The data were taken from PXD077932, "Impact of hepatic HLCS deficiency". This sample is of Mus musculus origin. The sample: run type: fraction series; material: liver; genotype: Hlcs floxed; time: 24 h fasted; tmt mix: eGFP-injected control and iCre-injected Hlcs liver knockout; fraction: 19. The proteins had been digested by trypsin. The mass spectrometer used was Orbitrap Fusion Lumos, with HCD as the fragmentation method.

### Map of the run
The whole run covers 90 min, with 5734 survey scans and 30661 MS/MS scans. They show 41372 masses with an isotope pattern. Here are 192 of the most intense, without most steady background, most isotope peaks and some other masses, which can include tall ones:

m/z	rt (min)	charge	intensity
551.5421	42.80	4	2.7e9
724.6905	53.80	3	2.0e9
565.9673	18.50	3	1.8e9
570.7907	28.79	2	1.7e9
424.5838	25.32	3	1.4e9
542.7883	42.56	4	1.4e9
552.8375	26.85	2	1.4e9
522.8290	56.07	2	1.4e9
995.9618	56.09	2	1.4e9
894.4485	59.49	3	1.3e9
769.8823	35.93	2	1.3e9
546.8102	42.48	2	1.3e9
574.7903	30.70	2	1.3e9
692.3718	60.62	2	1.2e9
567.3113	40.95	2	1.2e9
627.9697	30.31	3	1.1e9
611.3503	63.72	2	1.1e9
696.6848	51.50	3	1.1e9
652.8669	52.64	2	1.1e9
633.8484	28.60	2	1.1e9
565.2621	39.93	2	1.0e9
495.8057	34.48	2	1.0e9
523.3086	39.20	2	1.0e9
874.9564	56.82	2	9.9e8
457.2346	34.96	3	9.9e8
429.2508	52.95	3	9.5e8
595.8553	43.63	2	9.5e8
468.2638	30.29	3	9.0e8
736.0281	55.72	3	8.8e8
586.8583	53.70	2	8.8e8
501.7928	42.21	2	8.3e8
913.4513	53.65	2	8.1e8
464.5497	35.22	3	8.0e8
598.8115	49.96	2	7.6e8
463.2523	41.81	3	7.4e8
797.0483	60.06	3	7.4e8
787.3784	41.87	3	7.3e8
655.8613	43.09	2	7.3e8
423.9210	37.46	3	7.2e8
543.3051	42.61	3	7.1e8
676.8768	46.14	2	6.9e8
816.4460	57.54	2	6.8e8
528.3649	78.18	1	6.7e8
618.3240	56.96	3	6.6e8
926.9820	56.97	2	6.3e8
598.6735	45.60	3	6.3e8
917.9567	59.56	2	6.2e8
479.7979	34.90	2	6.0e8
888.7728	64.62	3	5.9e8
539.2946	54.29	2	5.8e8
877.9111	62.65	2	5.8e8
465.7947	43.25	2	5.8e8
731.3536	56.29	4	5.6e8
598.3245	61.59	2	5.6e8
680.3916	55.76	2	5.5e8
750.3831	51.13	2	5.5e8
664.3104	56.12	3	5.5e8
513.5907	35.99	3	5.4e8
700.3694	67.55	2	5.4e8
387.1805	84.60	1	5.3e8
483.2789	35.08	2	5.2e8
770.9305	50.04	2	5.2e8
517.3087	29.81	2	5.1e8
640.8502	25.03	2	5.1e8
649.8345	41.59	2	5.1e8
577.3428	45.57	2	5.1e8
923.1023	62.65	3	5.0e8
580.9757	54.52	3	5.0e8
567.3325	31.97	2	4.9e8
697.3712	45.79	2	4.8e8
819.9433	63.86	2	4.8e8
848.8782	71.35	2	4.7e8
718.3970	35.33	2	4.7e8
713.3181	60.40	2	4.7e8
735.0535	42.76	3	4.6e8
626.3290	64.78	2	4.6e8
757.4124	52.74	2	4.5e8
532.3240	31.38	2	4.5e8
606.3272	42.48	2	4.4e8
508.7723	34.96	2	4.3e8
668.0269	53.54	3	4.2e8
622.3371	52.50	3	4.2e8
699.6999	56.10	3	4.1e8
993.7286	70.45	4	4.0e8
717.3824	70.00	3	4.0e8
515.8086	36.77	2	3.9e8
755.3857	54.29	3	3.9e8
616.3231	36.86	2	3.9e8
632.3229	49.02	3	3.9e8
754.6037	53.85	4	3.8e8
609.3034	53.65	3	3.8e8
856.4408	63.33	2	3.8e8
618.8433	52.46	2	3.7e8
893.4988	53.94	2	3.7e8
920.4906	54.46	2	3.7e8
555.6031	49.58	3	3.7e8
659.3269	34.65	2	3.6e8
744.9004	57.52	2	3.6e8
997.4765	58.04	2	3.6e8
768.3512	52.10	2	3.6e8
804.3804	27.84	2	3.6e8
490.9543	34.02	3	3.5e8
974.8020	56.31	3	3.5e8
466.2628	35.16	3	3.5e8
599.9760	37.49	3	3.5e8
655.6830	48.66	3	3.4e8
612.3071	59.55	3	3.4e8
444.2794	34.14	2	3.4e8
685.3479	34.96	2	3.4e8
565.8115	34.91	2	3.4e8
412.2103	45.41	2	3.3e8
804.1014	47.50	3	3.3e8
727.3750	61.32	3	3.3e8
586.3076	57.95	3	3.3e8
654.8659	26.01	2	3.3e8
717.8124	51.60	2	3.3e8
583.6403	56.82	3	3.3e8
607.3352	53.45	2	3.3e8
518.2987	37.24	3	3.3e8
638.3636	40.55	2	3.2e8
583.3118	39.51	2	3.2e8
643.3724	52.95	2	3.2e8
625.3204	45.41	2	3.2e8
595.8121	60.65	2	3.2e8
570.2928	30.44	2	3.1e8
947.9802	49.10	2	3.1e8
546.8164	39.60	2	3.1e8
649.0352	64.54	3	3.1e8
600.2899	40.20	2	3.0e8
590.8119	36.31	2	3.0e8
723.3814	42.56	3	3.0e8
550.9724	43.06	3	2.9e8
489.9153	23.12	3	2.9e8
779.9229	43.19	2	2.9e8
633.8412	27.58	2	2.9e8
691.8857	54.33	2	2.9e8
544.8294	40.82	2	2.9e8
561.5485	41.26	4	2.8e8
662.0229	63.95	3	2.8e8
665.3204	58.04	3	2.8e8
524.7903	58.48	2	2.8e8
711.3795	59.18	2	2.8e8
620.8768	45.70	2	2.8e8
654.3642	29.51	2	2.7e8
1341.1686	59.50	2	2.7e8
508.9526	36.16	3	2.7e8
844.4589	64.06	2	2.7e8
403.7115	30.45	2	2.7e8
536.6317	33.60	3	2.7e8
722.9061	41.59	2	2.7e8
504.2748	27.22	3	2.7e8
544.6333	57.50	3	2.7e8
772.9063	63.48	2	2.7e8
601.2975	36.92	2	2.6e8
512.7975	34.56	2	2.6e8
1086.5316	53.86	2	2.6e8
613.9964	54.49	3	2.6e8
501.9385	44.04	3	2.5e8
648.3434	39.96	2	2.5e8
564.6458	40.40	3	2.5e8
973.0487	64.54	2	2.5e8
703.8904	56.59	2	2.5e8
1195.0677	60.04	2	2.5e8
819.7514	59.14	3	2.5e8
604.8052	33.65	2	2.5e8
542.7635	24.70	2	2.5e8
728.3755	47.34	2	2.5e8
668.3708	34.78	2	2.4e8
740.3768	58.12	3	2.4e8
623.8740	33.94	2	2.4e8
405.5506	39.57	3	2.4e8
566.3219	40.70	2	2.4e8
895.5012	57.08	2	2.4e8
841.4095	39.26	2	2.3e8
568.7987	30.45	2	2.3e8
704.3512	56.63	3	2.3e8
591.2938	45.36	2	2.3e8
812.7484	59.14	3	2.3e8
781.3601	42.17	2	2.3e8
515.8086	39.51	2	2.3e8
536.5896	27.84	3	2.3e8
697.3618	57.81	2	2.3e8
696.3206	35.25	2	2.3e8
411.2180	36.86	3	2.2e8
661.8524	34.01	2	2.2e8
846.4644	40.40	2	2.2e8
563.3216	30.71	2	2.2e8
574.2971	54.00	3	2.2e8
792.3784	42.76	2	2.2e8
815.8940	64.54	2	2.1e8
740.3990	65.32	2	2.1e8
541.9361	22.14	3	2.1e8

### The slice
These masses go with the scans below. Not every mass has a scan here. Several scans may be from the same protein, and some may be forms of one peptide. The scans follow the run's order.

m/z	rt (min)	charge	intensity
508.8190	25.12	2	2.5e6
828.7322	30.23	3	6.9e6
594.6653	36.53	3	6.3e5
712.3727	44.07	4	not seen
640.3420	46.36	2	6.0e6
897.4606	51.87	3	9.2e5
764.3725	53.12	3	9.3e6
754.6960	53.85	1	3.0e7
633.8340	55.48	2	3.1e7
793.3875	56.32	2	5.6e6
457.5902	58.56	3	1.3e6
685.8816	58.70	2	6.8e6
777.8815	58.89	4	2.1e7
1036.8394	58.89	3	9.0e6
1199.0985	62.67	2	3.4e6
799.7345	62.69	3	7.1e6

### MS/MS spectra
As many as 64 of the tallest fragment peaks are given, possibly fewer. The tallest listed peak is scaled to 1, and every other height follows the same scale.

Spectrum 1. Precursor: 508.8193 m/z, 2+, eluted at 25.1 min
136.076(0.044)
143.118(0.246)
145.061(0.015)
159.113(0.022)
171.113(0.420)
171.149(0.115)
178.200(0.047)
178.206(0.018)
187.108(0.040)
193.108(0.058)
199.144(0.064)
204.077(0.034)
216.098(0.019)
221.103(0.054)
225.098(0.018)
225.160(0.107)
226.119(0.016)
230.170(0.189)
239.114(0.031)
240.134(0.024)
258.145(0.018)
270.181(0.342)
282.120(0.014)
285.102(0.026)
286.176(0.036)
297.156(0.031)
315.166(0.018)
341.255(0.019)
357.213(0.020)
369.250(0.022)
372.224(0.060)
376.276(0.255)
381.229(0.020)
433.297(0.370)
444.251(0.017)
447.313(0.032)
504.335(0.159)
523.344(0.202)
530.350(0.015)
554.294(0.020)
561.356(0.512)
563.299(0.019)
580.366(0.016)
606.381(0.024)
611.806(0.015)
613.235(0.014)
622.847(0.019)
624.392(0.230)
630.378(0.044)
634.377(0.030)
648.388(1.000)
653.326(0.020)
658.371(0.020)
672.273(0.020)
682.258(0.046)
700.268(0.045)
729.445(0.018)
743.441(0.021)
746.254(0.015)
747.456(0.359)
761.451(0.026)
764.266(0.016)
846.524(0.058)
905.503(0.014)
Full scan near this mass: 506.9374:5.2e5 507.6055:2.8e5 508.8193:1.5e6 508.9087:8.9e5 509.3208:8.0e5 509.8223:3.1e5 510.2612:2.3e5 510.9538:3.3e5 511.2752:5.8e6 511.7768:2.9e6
What it could be: {"AVVVSGAGK(tmt)": "99%"}
Source protein: Delta(3,5)-Delta(2,4)-dienoyl-CoA isomerase, mitochondrial (Ech1, O35459)
Matched peaks: a2 (143.118), int SG (145.061), int VS-CO (159.113), b2 (171.113), int VV-CO (171.149), int VS (187.108), int VV (199.144), int SGA (216.098), intact tag (230.170), b3 (270.181), int VVS (286.176), int VSGA (315.166), a4 (341.255), b4 (369.250), y1 (376.276), y2 (433.297), y3 (504.335), y4 (561.356), y5-H2O (630.378), y5 (648.388), y6-H2O (729.445), y6 (747.456), y7 (846.524)

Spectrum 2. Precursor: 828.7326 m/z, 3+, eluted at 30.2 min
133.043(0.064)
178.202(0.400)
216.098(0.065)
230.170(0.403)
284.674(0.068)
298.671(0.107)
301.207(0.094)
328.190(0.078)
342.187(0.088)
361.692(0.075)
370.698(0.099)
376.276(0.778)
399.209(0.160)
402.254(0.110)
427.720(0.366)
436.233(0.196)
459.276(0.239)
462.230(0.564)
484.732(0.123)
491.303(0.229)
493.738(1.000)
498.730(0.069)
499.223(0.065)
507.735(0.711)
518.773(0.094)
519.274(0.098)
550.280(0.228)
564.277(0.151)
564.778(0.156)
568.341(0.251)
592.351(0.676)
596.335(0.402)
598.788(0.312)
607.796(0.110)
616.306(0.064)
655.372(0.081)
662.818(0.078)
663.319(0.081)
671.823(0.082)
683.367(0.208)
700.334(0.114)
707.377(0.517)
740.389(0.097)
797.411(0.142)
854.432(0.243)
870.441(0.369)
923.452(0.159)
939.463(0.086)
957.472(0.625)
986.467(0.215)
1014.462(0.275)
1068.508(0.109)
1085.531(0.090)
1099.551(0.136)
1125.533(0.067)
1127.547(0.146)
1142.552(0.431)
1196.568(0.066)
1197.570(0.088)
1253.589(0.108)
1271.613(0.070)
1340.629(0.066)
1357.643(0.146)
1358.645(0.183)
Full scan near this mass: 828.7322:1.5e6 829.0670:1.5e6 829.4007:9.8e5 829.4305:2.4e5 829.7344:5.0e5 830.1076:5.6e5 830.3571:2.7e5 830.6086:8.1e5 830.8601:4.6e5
What it could be: {"(tmt)-ATGHSGGGC(cam)ISQGQSYDTDK(tmt)": "99%"}
Source protein: Ketosamine-3-kinase (Fn3krp, Q8K274)
Matched peaks: C(cam) immonium (133.043), int SQ (216.098), intact tag (230.170), b4++ (298.671), b1 (301.207), b5++ (342.187), b6-H2O++ (361.692), b6++ (370.698), y1 (376.276), b7++ (399.209), b2 (402.254), b8++ (427.720), b3 (459.276), y2 (491.303), b9-H2O++ (498.730), b9++ (507.735), b10++ (564.277), b10++ M+1 (564.778), a4 (568.341), y3 (592.351), b4 (596.335), b11-H2O++ (598.788), b11++ (607.796), a5 (655.372), b12-H2O++ (662.818), b12-H2O++ M+1 (663.319), b12++ (671.823), b5 (683.367), b13++ (700.334), y4 (707.377), b6 (740.389), b7 (797.411), b8 (854.432), y5 (870.441), y6-H2O (939.463), y6 (957.472), a9 (986.467), b9 (1014.462), y7-NH3 (1068.508), y7 (1085.531), a10 (1099.551), y8-NH3 (1125.533), b10 (1127.547), y8 (1142.552), b11-H2O (1196.568), b11-H2O M+1 (1197.570), y9-NH3 (1253.589), y10 (1357.643), y10 M+1 (1358.645)

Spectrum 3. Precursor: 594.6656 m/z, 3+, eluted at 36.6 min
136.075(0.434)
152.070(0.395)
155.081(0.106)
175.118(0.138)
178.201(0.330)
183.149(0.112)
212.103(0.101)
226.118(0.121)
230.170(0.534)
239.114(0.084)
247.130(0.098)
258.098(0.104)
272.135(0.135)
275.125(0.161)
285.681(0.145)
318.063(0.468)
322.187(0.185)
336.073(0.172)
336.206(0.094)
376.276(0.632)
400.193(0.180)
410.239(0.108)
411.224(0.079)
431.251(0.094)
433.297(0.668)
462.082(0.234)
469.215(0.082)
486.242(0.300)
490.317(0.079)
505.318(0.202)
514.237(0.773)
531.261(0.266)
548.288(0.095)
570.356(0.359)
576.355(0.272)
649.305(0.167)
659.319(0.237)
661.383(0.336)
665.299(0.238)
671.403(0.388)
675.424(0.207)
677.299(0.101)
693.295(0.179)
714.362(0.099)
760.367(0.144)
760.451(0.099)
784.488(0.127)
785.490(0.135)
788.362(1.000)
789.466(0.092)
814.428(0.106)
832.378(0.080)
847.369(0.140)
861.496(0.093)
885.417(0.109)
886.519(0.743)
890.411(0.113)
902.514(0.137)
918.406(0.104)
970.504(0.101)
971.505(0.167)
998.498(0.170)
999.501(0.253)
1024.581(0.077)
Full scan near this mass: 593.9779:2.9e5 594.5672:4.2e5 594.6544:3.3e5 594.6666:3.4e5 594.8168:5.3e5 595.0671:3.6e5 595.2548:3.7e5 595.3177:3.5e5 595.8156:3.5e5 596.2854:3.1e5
What it could be: {"(tmt)-GEDQEPIITHGK(tmt)": "99%"}
Source protein: 1-phosphatidylinositol 4,5-bisphosphate phosphodiesterase (Plcb4, Q91UZ1)
Matched peaks: intact tag (230.170), y3++ (285.681), y4++ (336.206), y1 (376.276), y2 (433.297), b3 (531.261), y3 (570.356), b4 (659.319), y4 (671.403), a5 (760.367), y5 (784.488), b5 (788.362), b6 (885.417), a7 (970.504), b7 (998.498)

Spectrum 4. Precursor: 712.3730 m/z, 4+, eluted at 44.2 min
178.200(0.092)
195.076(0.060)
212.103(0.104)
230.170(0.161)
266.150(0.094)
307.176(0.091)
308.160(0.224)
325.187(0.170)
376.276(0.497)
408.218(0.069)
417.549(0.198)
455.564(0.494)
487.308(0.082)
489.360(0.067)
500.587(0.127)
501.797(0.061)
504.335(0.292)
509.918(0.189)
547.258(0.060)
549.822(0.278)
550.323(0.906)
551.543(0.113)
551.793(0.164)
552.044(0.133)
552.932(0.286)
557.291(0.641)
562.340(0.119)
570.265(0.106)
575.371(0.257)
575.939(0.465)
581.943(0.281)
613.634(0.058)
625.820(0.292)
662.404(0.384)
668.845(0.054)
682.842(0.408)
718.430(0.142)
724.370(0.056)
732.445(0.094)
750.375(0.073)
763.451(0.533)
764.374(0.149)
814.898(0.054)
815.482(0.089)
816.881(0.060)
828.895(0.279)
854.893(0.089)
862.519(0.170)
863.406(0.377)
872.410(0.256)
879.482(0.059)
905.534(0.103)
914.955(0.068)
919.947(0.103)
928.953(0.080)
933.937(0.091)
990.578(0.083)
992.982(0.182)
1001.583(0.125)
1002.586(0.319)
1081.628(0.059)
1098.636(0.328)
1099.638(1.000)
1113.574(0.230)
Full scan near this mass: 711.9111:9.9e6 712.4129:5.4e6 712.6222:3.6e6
What it could be: {"(tmt)-RAPEEVSDHNYESIQVTSAQK(tmt)": "99%"}
Source protein: Delta(3,5)-Delta(2,4)-dienoyl-CoA isomerase, mitochondrial (Ech1, O35459)
Matched peaks: intact tag (230.170), y1 (376.276), b9+++ (417.549), b10+++ (455.564), y2-NH3 (487.308), y2 (504.335), b11+++ (509.918), b12+++ (552.932), b8++ (557.291), y3 (575.371), b13+++ (581.943), b9++ (625.820), y4 (662.404), b10++ (682.842), y5 (763.451), b11++ (764.374), b12++ (828.895), y6 (862.519), b13-H2O++ (863.406), b13++ (872.410), b14-H2O++ (919.947), b14++ (928.953), y7 (990.578), b15++ (992.982), b8 (1113.574)

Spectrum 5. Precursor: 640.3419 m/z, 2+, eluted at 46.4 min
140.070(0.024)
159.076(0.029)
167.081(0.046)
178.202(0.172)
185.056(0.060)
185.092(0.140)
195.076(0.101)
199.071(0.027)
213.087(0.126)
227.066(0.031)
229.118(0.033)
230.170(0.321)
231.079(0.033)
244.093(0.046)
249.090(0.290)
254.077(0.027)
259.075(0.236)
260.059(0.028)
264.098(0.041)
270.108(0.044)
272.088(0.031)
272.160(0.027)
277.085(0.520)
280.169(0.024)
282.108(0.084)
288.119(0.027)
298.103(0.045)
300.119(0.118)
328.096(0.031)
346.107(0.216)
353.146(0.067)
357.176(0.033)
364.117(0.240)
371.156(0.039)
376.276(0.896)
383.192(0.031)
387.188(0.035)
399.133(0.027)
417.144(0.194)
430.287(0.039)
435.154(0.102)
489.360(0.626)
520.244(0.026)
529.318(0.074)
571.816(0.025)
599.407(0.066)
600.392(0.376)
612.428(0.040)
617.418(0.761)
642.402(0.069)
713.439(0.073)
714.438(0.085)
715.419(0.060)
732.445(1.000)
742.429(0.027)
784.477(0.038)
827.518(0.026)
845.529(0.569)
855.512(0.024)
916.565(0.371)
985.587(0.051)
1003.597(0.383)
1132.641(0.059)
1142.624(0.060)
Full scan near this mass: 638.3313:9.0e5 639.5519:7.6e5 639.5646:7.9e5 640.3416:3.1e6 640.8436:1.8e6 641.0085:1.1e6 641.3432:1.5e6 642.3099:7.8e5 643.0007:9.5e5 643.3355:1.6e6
What it could be: {"M(ox)ESALDQLK(tmt)": "99%"}
Source protein: Transaldolase (Taldo1, Q93092)
Matched peaks: int SA (159.076), b2-CH4SO (213.087), int LD (229.118), intact tag (230.170), int DQ (244.093), a2 (249.090), b2-H2O (259.075), int ESA-H2O (270.108), int SAL (272.160), b2 (277.085), int ESA (288.119), b3-CH4SO (300.119), b3-H2O (346.107), int LDQ (357.176), b3 (364.117), b4-CH4SO (371.156), y1 (376.276), int SALD (387.188), b4-H2O (417.144), b4 (435.154), y2 (489.360), y3-H2O (599.407), y3-NH3 (600.392), y3 (617.418), y4-H2O (714.438), y4-NH3 (715.419), y4 (732.445), y5-H2O (827.518), y5 (845.529), y6 (916.565), y7-H2O (985.587), y7 (1003.597), y8 (1132.641)

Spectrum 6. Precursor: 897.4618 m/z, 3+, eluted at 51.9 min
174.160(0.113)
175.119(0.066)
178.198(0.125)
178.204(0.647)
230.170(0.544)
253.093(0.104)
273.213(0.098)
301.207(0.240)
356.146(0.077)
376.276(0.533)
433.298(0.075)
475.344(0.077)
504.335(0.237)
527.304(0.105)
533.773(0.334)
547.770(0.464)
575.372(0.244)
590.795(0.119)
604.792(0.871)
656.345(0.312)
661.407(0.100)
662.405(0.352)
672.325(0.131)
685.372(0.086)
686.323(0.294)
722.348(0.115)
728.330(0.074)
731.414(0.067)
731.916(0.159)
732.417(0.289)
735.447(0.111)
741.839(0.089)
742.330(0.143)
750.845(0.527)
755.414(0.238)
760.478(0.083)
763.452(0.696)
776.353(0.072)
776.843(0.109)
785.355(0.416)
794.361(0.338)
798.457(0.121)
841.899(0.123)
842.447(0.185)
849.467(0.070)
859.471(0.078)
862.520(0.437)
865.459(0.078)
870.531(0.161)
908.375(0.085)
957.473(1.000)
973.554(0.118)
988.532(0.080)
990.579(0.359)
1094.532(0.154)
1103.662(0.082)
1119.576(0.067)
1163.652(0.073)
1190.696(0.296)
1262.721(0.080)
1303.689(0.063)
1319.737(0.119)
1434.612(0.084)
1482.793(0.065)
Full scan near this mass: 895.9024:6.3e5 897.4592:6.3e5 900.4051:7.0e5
Relative to scan 4, the neutral mass is about 156.10 Da lighter. Shared peaks include scan 4's y1, y2, y3, y4, y5, y6 and y7. Shifted by that mass, divided by the ion's charge: scan 4's b8 to 957.473 (b7 here), b9++ to 547.770 (b8++ here), b10++ to 604.792 (b9++ here), b11++ to 686.323 (b10++ here), b12++ to 750.845 (b11++ here).
What it could be: {"(tmt)-APEEVSDHNYESIQVTSAQK(tmt)": "99%"}
Source protein: Delta(3,5)-Delta(2,4)-dienoyl-CoA isomerase, mitochondrial (Ech1, O35459)
Matched peaks: intact tag (230.170), int DH (253.093), a1 (273.213), b1 (301.207), int PEE (356.146), y1 (376.276), y2 (504.335), b3 (527.304), b8++ (547.770), y3 (575.372), b9++ (604.792), b4 (656.345), y4 (662.405), b10++ (686.323), b11-H2O++ (741.839), b11-NH3++ (742.330), b11++ (750.845), b5 (755.414), y5 (763.452), b12-H2O++ (785.355), b12++ (794.361), b13-H2O++ (841.899), b6 (842.447), y6 (862.520), b7 (957.473), y7-NH3 (973.554), y7 (990.579), b8 (1094.532), y8 (1103.662), y9 (1190.696), y10 (1319.737), y11 (1482.793)

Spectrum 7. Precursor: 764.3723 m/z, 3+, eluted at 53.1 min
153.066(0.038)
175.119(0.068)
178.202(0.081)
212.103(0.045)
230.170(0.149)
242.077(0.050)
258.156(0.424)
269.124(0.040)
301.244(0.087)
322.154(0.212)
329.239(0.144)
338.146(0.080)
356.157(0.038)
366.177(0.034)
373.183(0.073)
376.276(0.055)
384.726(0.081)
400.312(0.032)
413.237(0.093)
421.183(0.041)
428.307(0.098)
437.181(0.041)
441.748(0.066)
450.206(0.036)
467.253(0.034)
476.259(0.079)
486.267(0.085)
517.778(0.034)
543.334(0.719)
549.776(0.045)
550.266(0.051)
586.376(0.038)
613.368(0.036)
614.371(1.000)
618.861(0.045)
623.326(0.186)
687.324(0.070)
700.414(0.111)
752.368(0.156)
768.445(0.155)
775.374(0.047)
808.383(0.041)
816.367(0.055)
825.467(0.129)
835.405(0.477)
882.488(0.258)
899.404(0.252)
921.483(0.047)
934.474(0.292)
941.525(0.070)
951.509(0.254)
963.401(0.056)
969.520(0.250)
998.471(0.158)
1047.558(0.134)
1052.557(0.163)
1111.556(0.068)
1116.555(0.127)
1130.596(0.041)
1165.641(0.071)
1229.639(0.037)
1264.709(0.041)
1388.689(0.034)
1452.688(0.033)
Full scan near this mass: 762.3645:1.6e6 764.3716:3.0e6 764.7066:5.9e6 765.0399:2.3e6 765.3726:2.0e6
What it could be: {"(tmt)-VVDAPGGGSM(ox)LVMEHLDM(diox)R": "55%", "(tmt)-VVDAPGGGSM(ox)LVM(diox)EHLDMR": "35%"}
The site of the modification is ambiguous.
Source protein: Ketosamine-3-kinase (Fn3krp, Q8K274)
Matched peaks (first sequence): y1 (175.119), int PGG (212.103), intact tag (230.170), int PGGG (269.124), a1 (301.244), b1 (329.239), y2 (338.146), int PGGGS (356.157), int HLD (366.177), a2 (400.312), b2 (428.307), b3 (543.334), a4 (586.376), b4 (614.371), b6 (768.445), b7 (825.467), b8 (882.488), a9 (941.525), b9-H2O (951.509), y7 (963.401), b9 (969.520), b10-CH4SO (1052.557), b10 (1116.555), b11-CH4SO (1165.641), b11 (1229.639), b12-CH4SO (1264.709)

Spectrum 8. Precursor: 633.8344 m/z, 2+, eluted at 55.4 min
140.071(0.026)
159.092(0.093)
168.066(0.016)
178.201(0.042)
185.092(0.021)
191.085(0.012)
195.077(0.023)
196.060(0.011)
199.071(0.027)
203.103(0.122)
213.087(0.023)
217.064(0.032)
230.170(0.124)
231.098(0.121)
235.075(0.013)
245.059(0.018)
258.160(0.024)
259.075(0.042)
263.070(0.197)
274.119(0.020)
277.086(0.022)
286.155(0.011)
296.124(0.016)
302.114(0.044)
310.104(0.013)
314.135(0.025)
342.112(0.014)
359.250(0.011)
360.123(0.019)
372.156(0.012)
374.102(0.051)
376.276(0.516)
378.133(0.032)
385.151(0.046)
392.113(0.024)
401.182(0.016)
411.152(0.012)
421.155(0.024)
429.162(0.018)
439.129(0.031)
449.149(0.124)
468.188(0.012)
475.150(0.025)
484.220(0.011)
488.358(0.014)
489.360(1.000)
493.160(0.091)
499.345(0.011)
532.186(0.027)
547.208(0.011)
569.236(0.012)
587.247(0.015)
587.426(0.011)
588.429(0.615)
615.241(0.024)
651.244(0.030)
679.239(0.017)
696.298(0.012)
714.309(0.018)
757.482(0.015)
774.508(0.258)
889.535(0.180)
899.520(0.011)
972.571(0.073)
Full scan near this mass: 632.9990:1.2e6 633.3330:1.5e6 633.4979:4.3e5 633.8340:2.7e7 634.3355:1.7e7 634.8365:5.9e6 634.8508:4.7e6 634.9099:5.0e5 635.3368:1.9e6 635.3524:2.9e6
What it could be: {"TEM(ox)DWVLK(tmt)": "99%"}
Source protein: Heterogeneous nuclear ribonucleoprotein F (Hnrnpf, Q9Z2X1)
Matched peaks: W immonium (159.092), a2 (203.103), b2-H2O (213.087), intact tag (230.170), b2 (231.098), int M(ox)D-CO (235.075), int WV-CO (258.160), int EM(ox)-H2O (259.075), int M(ox)D (263.070), int DW-CO (274.119), int EM(ox) (277.086), int WV (286.155), int DW (302.114), b3-CH4SO (314.135), y1-NH3 (359.250), b3-H2O (360.123), int EM(ox)D-H2O (374.102), y1 (376.276), b3 (378.133), int EM(ox)D (392.113), int DWV (401.182), b4-CH4SO (429.162), int M(ox)DW (449.149), b4-H2O (475.150), y2 (489.360), b4 (493.160), y3 (588.429), b5-CH4SO (615.241), a5 (651.244), b5 (679.239), b6-CH4SO (714.309), y4-NH3 (757.482), y4 (774.508), y5 (889.535), y6-CH4SO (972.571)

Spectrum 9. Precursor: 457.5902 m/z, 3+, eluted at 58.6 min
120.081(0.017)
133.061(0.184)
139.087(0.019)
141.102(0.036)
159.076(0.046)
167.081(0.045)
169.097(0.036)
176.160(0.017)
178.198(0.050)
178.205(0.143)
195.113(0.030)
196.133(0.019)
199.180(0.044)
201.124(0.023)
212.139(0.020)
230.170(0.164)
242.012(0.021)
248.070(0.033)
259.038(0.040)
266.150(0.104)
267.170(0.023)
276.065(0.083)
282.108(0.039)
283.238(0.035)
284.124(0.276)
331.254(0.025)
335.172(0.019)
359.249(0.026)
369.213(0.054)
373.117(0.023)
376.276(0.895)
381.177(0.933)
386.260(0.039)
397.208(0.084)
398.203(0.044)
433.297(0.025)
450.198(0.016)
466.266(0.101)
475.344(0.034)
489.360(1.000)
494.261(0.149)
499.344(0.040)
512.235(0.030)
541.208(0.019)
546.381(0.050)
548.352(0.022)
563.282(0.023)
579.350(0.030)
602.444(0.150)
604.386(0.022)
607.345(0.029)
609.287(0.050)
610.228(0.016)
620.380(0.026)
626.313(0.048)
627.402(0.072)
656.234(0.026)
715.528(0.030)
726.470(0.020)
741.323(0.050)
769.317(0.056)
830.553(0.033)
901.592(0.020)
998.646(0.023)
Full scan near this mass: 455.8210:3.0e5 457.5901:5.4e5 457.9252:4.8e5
What it could be: {"DC(cam)PPADLIIK(tmt)": "99%"}
Source protein: Glutathione S-transferase theta-1 (Gstt1, Q64471)
Matched peaks: int PA-CO (141.102), int PA (169.097), int PP (195.113), intact tag (230.170), a2 (248.070), int PPA (266.150), b2 (276.065), int PAD (284.124), y1-NH3 (359.249), b3 (373.117), y1 (376.276), int PPAD (381.177), int PADL (397.208), y2 (489.360), int PPADL (494.261), b5 (541.208), y8++ (548.352), y3 (602.444), int PPADLI (607.345), b6 (656.234), y4 (715.528), a7 (741.323), b7 (769.317), y5 (830.553), y6 (901.592), y7 (998.646)

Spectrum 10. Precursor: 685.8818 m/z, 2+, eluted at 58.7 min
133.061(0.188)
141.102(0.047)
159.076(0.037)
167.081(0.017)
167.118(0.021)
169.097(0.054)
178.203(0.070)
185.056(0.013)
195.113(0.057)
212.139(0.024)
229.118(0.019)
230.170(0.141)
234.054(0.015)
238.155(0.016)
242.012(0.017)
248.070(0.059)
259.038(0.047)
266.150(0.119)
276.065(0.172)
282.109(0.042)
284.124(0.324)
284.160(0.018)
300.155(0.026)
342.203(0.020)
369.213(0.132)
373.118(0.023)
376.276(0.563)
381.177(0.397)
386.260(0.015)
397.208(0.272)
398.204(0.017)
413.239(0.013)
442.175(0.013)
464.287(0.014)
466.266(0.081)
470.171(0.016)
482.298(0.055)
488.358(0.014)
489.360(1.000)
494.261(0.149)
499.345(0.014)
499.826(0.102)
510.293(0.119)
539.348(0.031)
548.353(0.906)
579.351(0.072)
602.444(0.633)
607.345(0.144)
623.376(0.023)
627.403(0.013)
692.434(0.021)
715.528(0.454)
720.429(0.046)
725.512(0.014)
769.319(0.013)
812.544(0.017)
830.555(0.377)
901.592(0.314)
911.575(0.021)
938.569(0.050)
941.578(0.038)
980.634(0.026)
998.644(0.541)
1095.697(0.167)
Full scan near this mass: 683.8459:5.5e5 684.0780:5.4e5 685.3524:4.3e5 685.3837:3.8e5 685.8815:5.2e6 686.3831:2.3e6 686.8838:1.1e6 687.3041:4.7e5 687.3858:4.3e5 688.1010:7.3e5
Same neutral mass as scan 9, in a different charge state and at about the same time. Shared peaks include that scan's y1, y2, y3, y4, y5, y6, y7 and y8++.
What it could be: {"DC(cam)PPADLIIK(tmt)": "99%"}
Source protein: Glutathione S-transferase theta-1 (Gstt1, Q64471)
Matched peaks: int PA-CO (141.102), int PP-CO (167.118), int PA (169.097), int PP (195.113), int DL (229.118), intact tag (230.170), a2 (248.070), int PPA (266.150), b2 (276.065), int PAD (284.124), int ADL (300.155), int DLI (342.203), b3 (373.118), y1 (376.276), int PPAD (381.177), int PADL (397.208), int ADLI (413.239), a4 (442.175), b4 (470.171), y2 (489.360), int PPADL (494.261), y7++ (499.826), int PADLI (510.293), y8-H2O++ (539.348), y8++ (548.353), y3 (602.444), int PPADLI (607.345), int PADLII (623.376), y4 (715.528), b7 (769.319), y5-H2O (812.544), y5 (830.555), y6 (901.592), y7-H2O (980.634), y7 (998.644), y8 (1095.697)

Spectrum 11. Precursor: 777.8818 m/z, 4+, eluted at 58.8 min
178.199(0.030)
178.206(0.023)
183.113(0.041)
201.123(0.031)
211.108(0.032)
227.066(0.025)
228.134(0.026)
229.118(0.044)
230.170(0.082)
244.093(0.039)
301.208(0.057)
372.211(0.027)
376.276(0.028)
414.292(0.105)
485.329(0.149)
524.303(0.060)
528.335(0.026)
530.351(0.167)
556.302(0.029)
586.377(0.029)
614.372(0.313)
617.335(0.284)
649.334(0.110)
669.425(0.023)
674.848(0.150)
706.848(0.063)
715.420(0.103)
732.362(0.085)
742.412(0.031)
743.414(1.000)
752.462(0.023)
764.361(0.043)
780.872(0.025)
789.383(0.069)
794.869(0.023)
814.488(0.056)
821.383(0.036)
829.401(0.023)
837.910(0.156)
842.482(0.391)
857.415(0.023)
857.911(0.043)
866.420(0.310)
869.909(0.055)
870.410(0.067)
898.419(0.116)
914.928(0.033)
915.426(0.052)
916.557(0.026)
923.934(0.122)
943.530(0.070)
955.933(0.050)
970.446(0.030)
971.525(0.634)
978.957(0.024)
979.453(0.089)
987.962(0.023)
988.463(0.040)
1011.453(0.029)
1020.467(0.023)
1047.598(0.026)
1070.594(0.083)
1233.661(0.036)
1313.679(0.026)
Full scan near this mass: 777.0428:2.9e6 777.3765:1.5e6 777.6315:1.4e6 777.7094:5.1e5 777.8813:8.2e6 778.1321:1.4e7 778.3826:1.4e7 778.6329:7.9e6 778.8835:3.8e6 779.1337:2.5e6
What it could be: {"(tmt)-ALAEEVEVQDGPNDDGEM(ox)FMRPGK(tmt)": "50%", "(tmt)-ALAEEVEVQDGPNDDGEMFM(ox)RPGK(tmt)": "45%"}
The site of the modification is ambiguous.
Source protein: Cytochrome c1, heme protein, mitochondrial (Cyc1, Q9D0M3)
Matched peaks (first sequence): int EV-CO (201.123), int EV-H2O (211.108), int VQ (228.134), int EV (229.118), intact tag (230.170), int QD (244.093), b1 (301.208), y1 (376.276), b2 (414.292), b3 (485.329), y7-CH4SO++ (524.303), y3 (530.351), y7++ (556.302), a4 (586.377), b4 (614.372), y9-CH4SO++ (617.335), y9++ (649.334), y4-NH3 (669.425), y10-CH4SO++ (674.848), y10++ (706.848), a5 (715.420), y11-CH4SO++ (732.362), b5 (743.414), y11++ (764.361), y12-CH4SO++ (789.383), a6 (814.488), y12++ (821.383), y13-CH4SO++ (837.910), b6 (842.482), y14-CH4SO++ (866.420), y13++ (869.909), y13++ M+1 (870.410), y14++ (898.419), y15-CH4SO++ (923.934), a7 (943.530), y15++ (955.933), b7 (971.525), y16-NH3++ (1011.453), y7-CH4SO (1047.598), b8 (1070.594), y9-CH4SO (1233.661), b10 (1313.679)

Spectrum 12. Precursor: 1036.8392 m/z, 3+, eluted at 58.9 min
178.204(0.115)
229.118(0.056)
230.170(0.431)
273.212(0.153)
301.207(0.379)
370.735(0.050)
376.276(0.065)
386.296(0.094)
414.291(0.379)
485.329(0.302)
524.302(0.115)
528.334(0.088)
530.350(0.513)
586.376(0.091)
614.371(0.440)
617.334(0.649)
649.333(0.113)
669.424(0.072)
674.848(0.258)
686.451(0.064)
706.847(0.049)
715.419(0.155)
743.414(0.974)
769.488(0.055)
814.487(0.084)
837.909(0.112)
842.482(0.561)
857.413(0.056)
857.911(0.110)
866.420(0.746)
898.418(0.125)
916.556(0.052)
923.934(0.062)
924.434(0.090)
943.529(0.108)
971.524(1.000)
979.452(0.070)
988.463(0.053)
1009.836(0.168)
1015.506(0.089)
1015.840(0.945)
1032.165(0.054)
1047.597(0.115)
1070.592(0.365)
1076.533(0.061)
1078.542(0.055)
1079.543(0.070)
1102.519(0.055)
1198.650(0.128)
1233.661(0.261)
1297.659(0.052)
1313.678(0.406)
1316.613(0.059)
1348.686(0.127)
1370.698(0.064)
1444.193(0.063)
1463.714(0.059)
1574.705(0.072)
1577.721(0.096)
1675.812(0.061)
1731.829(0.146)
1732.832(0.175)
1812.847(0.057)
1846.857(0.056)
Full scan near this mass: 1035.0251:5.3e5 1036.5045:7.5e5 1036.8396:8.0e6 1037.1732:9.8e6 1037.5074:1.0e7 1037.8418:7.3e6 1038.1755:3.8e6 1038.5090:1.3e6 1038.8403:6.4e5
What it could be: {"(tmt)-ALAEEVEVQDGPNDDGEM(ox)FMRPGK(tmt)": "60%", "(tmt)-ALAEEVEVQDGPNDDGEMFM(ox)RPGK(tmt)": "40%"}
The site of the modification is ambiguous.
Source protein: Cytochrome c1, heme protein, mitochondrial (Cyc1, Q9D0M3)
Matched peaks (first sequence): int EV (229.118), intact tag (230.170), a1 (273.212), b1 (301.207), y1 (376.276), a2 (386.296), b2 (414.291), b3 (485.329), y3 (530.350), a4 (586.376), b4 (614.371), y9-CH4SO++ (617.334), y9++ (649.333), y4-NH3 (669.424), y10-CH4SO++ (674.848), y4 (686.451), y10++ (706.847), a5 (715.419), b5 (743.414), a6 (814.487), b6 (842.482), y14-CH4SO++ (866.420), y14++ (898.418), a7 (943.529), b7 (971.524), p-CH4SO+++ (1015.506), y7-CH4SO (1047.597), b8 (1070.592), b9 (1198.650), y9-CH4SO (1233.661), y9 (1297.659), b10 (1313.678), y10-CH4SO (1348.686), b11 (1370.698), y11-CH4SO (1463.714), y14-CH4SO (1731.829), y14-CH4SO M+1 (1732.832), y15-CH4SO (1846.857)

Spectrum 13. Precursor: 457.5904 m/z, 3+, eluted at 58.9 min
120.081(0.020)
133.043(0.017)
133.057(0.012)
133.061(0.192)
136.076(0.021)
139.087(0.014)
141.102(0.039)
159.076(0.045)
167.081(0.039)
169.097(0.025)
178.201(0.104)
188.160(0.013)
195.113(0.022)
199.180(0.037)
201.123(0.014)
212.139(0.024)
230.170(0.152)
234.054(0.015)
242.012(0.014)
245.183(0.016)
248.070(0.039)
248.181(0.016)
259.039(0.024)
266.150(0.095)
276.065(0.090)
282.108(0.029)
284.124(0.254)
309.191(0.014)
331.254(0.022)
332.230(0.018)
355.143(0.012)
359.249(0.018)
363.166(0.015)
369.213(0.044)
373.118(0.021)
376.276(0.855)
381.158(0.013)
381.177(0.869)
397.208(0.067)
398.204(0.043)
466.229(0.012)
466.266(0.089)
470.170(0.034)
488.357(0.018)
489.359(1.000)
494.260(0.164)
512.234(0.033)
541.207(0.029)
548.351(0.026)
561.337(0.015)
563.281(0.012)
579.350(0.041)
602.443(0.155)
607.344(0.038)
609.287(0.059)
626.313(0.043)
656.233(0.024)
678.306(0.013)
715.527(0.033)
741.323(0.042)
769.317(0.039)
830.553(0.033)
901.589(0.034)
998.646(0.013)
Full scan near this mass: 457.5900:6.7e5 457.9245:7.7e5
Same neutral mass as scan 10, at another charge and at about the same time. Recurring here: that scan's y1, y2, y3, y4, y5, y6, y7 and y8++.
What it could be: {"DC(cam)PPADLIIK(tmt)": "99%"}
Source protein: Glutathione S-transferase theta-1 (Gstt1, Q64471)
Matched peaks: C(cam) immonium (133.043), int PA-CO (141.102), int PA (169.097), int PP (195.113), intact tag (230.170), y2++ (245.183), a2 (248.070), int PPA (266.150), b2 (276.065), int PAD (284.124), int C(cam)PP (355.143), y1-NH3 (359.249), b3 (373.118), y1 (376.276), int PPAD (381.177), int PADL (397.208), b4 (470.170), y2 (489.359), int PPADL (494.260), b5 (541.207), y8++ (548.351), y3 (602.443), int PPADLI (607.344), b6 (656.233), y4 (715.527), a7 (741.323), b7 (769.317), y5 (830.553), y6 (901.589), y7 (998.646)

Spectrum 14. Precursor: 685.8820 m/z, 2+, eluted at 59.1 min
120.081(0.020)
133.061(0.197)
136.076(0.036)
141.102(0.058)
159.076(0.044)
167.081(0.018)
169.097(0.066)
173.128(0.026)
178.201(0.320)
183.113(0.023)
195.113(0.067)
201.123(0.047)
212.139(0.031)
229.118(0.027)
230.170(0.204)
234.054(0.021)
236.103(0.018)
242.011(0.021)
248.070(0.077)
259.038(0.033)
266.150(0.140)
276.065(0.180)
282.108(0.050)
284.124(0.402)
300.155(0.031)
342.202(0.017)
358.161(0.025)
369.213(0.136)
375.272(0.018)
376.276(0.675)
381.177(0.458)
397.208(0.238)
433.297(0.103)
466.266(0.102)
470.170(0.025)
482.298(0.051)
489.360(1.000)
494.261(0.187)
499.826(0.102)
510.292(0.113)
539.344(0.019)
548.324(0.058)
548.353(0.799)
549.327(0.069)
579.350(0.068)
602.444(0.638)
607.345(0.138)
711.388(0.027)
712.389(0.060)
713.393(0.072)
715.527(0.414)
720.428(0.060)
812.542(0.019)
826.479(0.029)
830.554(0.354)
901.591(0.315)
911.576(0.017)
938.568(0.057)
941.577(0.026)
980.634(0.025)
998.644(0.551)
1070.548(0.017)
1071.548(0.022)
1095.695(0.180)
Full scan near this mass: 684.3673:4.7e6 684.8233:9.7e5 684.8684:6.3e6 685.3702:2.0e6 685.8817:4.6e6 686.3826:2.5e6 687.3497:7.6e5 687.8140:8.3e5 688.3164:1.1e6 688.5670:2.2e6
Same neutral mass as scan 13, in a different charge state and at about the same time. Recurring here: scan 13's y1, y2, y3, y4, y5, y6, y7 and y8++.
What it could be: {"DC(cam)PPADLIIK(tmt)": "99%"}
Source protein: Glutathione S-transferase theta-1 (Gstt1, Q64471)
Matched peaks: int PA-CO (141.102), int PA (169.097), int PP (195.113), int DL-CO (201.123), int DL (229.118), intact tag (230.170), a2 (248.070), int PPA (266.150), b2 (276.065), int PAD (284.124), int ADL (300.155), int DLI (342.202), y1 (376.276), int PPAD (381.177), int PADL (397.208), b4 (470.170), y2 (489.360), int PPADL (494.261), y7++ (499.826), int PADLI (510.292), y8-H2O++ (539.344), y8++ (548.353), y3 (602.444), int PPADLI (607.345), y4 (715.527), y5-H2O (812.542), y5 (830.554), y6 (901.591), y7-H2O (980.634), y7 (998.644), y8 (1095.695)

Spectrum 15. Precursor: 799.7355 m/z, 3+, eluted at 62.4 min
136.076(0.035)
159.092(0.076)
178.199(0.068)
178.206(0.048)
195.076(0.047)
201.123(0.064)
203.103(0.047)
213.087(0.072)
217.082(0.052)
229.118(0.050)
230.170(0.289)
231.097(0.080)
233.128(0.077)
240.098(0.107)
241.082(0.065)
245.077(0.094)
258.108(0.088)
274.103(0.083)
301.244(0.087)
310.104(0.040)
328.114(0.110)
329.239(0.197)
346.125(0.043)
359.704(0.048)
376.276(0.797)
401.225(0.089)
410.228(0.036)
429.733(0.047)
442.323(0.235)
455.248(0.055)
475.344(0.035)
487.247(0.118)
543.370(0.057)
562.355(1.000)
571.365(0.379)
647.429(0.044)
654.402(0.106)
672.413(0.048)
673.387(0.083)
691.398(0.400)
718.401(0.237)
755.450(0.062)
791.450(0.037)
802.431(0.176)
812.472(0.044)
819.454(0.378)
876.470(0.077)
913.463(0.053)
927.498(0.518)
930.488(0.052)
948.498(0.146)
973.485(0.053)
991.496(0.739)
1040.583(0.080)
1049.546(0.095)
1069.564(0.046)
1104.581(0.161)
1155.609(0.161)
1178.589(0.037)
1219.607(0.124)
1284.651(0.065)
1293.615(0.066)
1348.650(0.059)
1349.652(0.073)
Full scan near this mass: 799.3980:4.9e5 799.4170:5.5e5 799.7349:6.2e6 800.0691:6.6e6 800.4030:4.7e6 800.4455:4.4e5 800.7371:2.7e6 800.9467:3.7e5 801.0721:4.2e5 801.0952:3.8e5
What it could be: {"(tmt)-VLEM(ox)TGDIDETEQEWK(tmt)": "99%"}
Source protein: Cholinesterase (Bche, Q03311)
Matched peaks: W immonium (159.092), int DI-CO (201.123), int ET-CO (203.103), int ET-H2O (213.087), int DE-CO (217.082), int DI (229.118), intact tag (230.170), int ET (231.097), int EQ-H2O (240.098), int DE (245.077), int EQ (258.108), int TGD (274.103), a1 (301.244), int DET-H2O (328.114), b1 (329.239), int DET (346.125), y1 (376.276), y4-H2O++ (401.225), y4++ (410.228), b2 (442.323), a3 (543.370), y2 (562.355), b3 (571.365), b4-CH4SO (654.402), y3-H2O (673.387), y3 (691.398), b4 (718.401), b5-CH4SO (755.450), a5 (791.450), y4-NH3 (802.431), b6-CH4SO (812.472), b5 (819.454), b6 (876.470), b7-CH4SO (927.498), y5-H2O (930.488), y5 (948.498), b7-H2O (973.485), b7 (991.496), b8-CH4SO (1040.583), y6 (1049.546), b8 (1104.581), b9-CH4SO (1155.609), y7 (1178.589), b9 (1219.607), b10-CH4SO (1284.651), y8 (1293.615), b10 (1348.650), b10 M+1 (1349.652)

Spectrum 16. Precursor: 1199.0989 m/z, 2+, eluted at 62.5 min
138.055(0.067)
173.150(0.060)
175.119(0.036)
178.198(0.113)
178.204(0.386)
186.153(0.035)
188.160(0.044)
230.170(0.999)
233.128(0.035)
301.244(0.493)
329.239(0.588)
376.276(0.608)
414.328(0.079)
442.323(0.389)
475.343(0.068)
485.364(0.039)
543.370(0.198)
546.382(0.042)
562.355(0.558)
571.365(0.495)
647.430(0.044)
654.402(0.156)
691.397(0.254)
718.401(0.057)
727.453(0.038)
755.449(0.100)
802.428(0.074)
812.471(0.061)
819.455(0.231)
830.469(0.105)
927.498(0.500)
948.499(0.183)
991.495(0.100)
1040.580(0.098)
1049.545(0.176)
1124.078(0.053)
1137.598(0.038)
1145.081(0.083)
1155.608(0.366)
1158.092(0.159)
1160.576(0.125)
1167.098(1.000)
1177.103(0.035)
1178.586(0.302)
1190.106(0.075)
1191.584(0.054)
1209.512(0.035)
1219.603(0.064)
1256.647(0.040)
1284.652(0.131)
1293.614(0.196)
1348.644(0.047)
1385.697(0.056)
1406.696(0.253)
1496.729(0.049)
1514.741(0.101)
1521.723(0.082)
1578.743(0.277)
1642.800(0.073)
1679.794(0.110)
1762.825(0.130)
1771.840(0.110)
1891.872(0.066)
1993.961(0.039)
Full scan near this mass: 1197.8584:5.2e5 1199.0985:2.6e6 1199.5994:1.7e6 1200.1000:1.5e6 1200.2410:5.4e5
Same neutral mass as scan 15, at another charge and at about the same time. Recurring here: scan 15's b10, y1, y2, y3, y5, y6, y7 and y8.
What it could be: {"(tmt)-VLEM(ox)TGDIDETEQEWK(tmt)": "99%"}
Source protein: Cholinesterase (Bche, Q03311)
Matched peaks: intact tag (230.170), a1 (301.244), b1 (329.239), y1 (376.276), a2 (414.328), b2 (442.323), a3 (543.370), y2 (562.355), b3 (571.365), b4-CH4SO (654.402), y3 (691.397), b4 (718.401), b5-CH4SO (755.449), y4-NH3 (802.428), b6-CH4SO (812.471), b5 (819.455), b7-CH4SO (927.498), y5 (948.499), b7 (991.495), b8-CH4SO (1040.580), y6 (1049.545), b9-CH4SO (1155.608), y7-H2O (1160.576), p-CH4SO++ (1167.098), y7 (1178.586), b9 (1219.603), b10-CH4SO (1284.652), y8 (1293.614), b10 (1348.644), b11-CH4SO (1385.697), y9 (1406.696), b12-CH4SO (1514.741), y10 (1521.723), b12 (1578.743), b13-CH4SO (1642.800), y12 (1679.794), y13-CH4SO (1762.825), b14-CH4SO (1771.840), y14-CH4SO (1891.872)

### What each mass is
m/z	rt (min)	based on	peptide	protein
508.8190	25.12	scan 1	AVVVSGAGK(tmt)	Ech1
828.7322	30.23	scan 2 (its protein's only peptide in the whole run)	(tmt)-ATGHSGGGC(cam)ISQGQSYDTDK(tmt)	Fn3krp (rests on one peptide)
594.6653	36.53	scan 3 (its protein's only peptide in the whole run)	(tmt)-GEDQEPIITHGK(tmt)	Plcb4 (rests on one peptide)
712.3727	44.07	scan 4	(tmt)-RAPEEVSDHNYESIQVTSAQK(tmt)	Ech1
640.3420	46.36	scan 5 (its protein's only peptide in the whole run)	M(ox)ESALDQLK(tmt)	Taldo1 (rests on one peptide)
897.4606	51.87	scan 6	(tmt)-APEEVSDHNYESIQVTSAQK(tmt)	Ech1
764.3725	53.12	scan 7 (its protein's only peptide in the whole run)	(tmt)-VVDAPGGGSM(ox)LVMEHLDM(diox)R (site uncertain)	Fn3krp (rests on one peptide)
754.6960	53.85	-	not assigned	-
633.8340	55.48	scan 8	TEM(ox)DWVLK(tmt)	Hnrnpf
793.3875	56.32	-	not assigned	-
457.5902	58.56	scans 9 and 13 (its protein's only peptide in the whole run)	DC(cam)PPADLIIK(tmt)	Gstt1 (rests on one peptide)
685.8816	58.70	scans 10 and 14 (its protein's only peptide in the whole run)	DC(cam)PPADLIIK(tmt)	Gstt1 (rests on one peptide)
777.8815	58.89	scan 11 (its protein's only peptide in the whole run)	(tmt)-ALAEEVEVQDGPNDDGEM(ox)FMRPGK(tmt) (site uncertain)	Cyc1 (rests on one peptide)
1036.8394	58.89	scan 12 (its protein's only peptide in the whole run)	(tmt)-ALAEEVEVQDGPNDDGEM(ox)FMRPGK(tmt) (site uncertain)	Cyc1 (rests on one peptide)
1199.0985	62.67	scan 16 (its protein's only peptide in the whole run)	(tmt)-VLEM(ox)TGDIDETEQEWK(tmt)	Bche (rests on one peptide)
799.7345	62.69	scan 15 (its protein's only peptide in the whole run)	(tmt)-VLEM(ox)TGDIDETEQEWK(tmt)	Bche (rests on one peptide)

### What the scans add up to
- Scans 1, 4 and 6: 3 peptides of Delta(3,5)-Delta(2,4)-dienoyl-CoA isomerase, mitochondrial (Ech1, O35459). These scans cover residues 44-64 and 103-111 of its 327 residues.
- Scans 2 and 7: 2 peptides of Ketosamine-3-kinase (Fn3krp, Q8K274). These scans cover residues 16-35 and 76-94 of its 309 residues.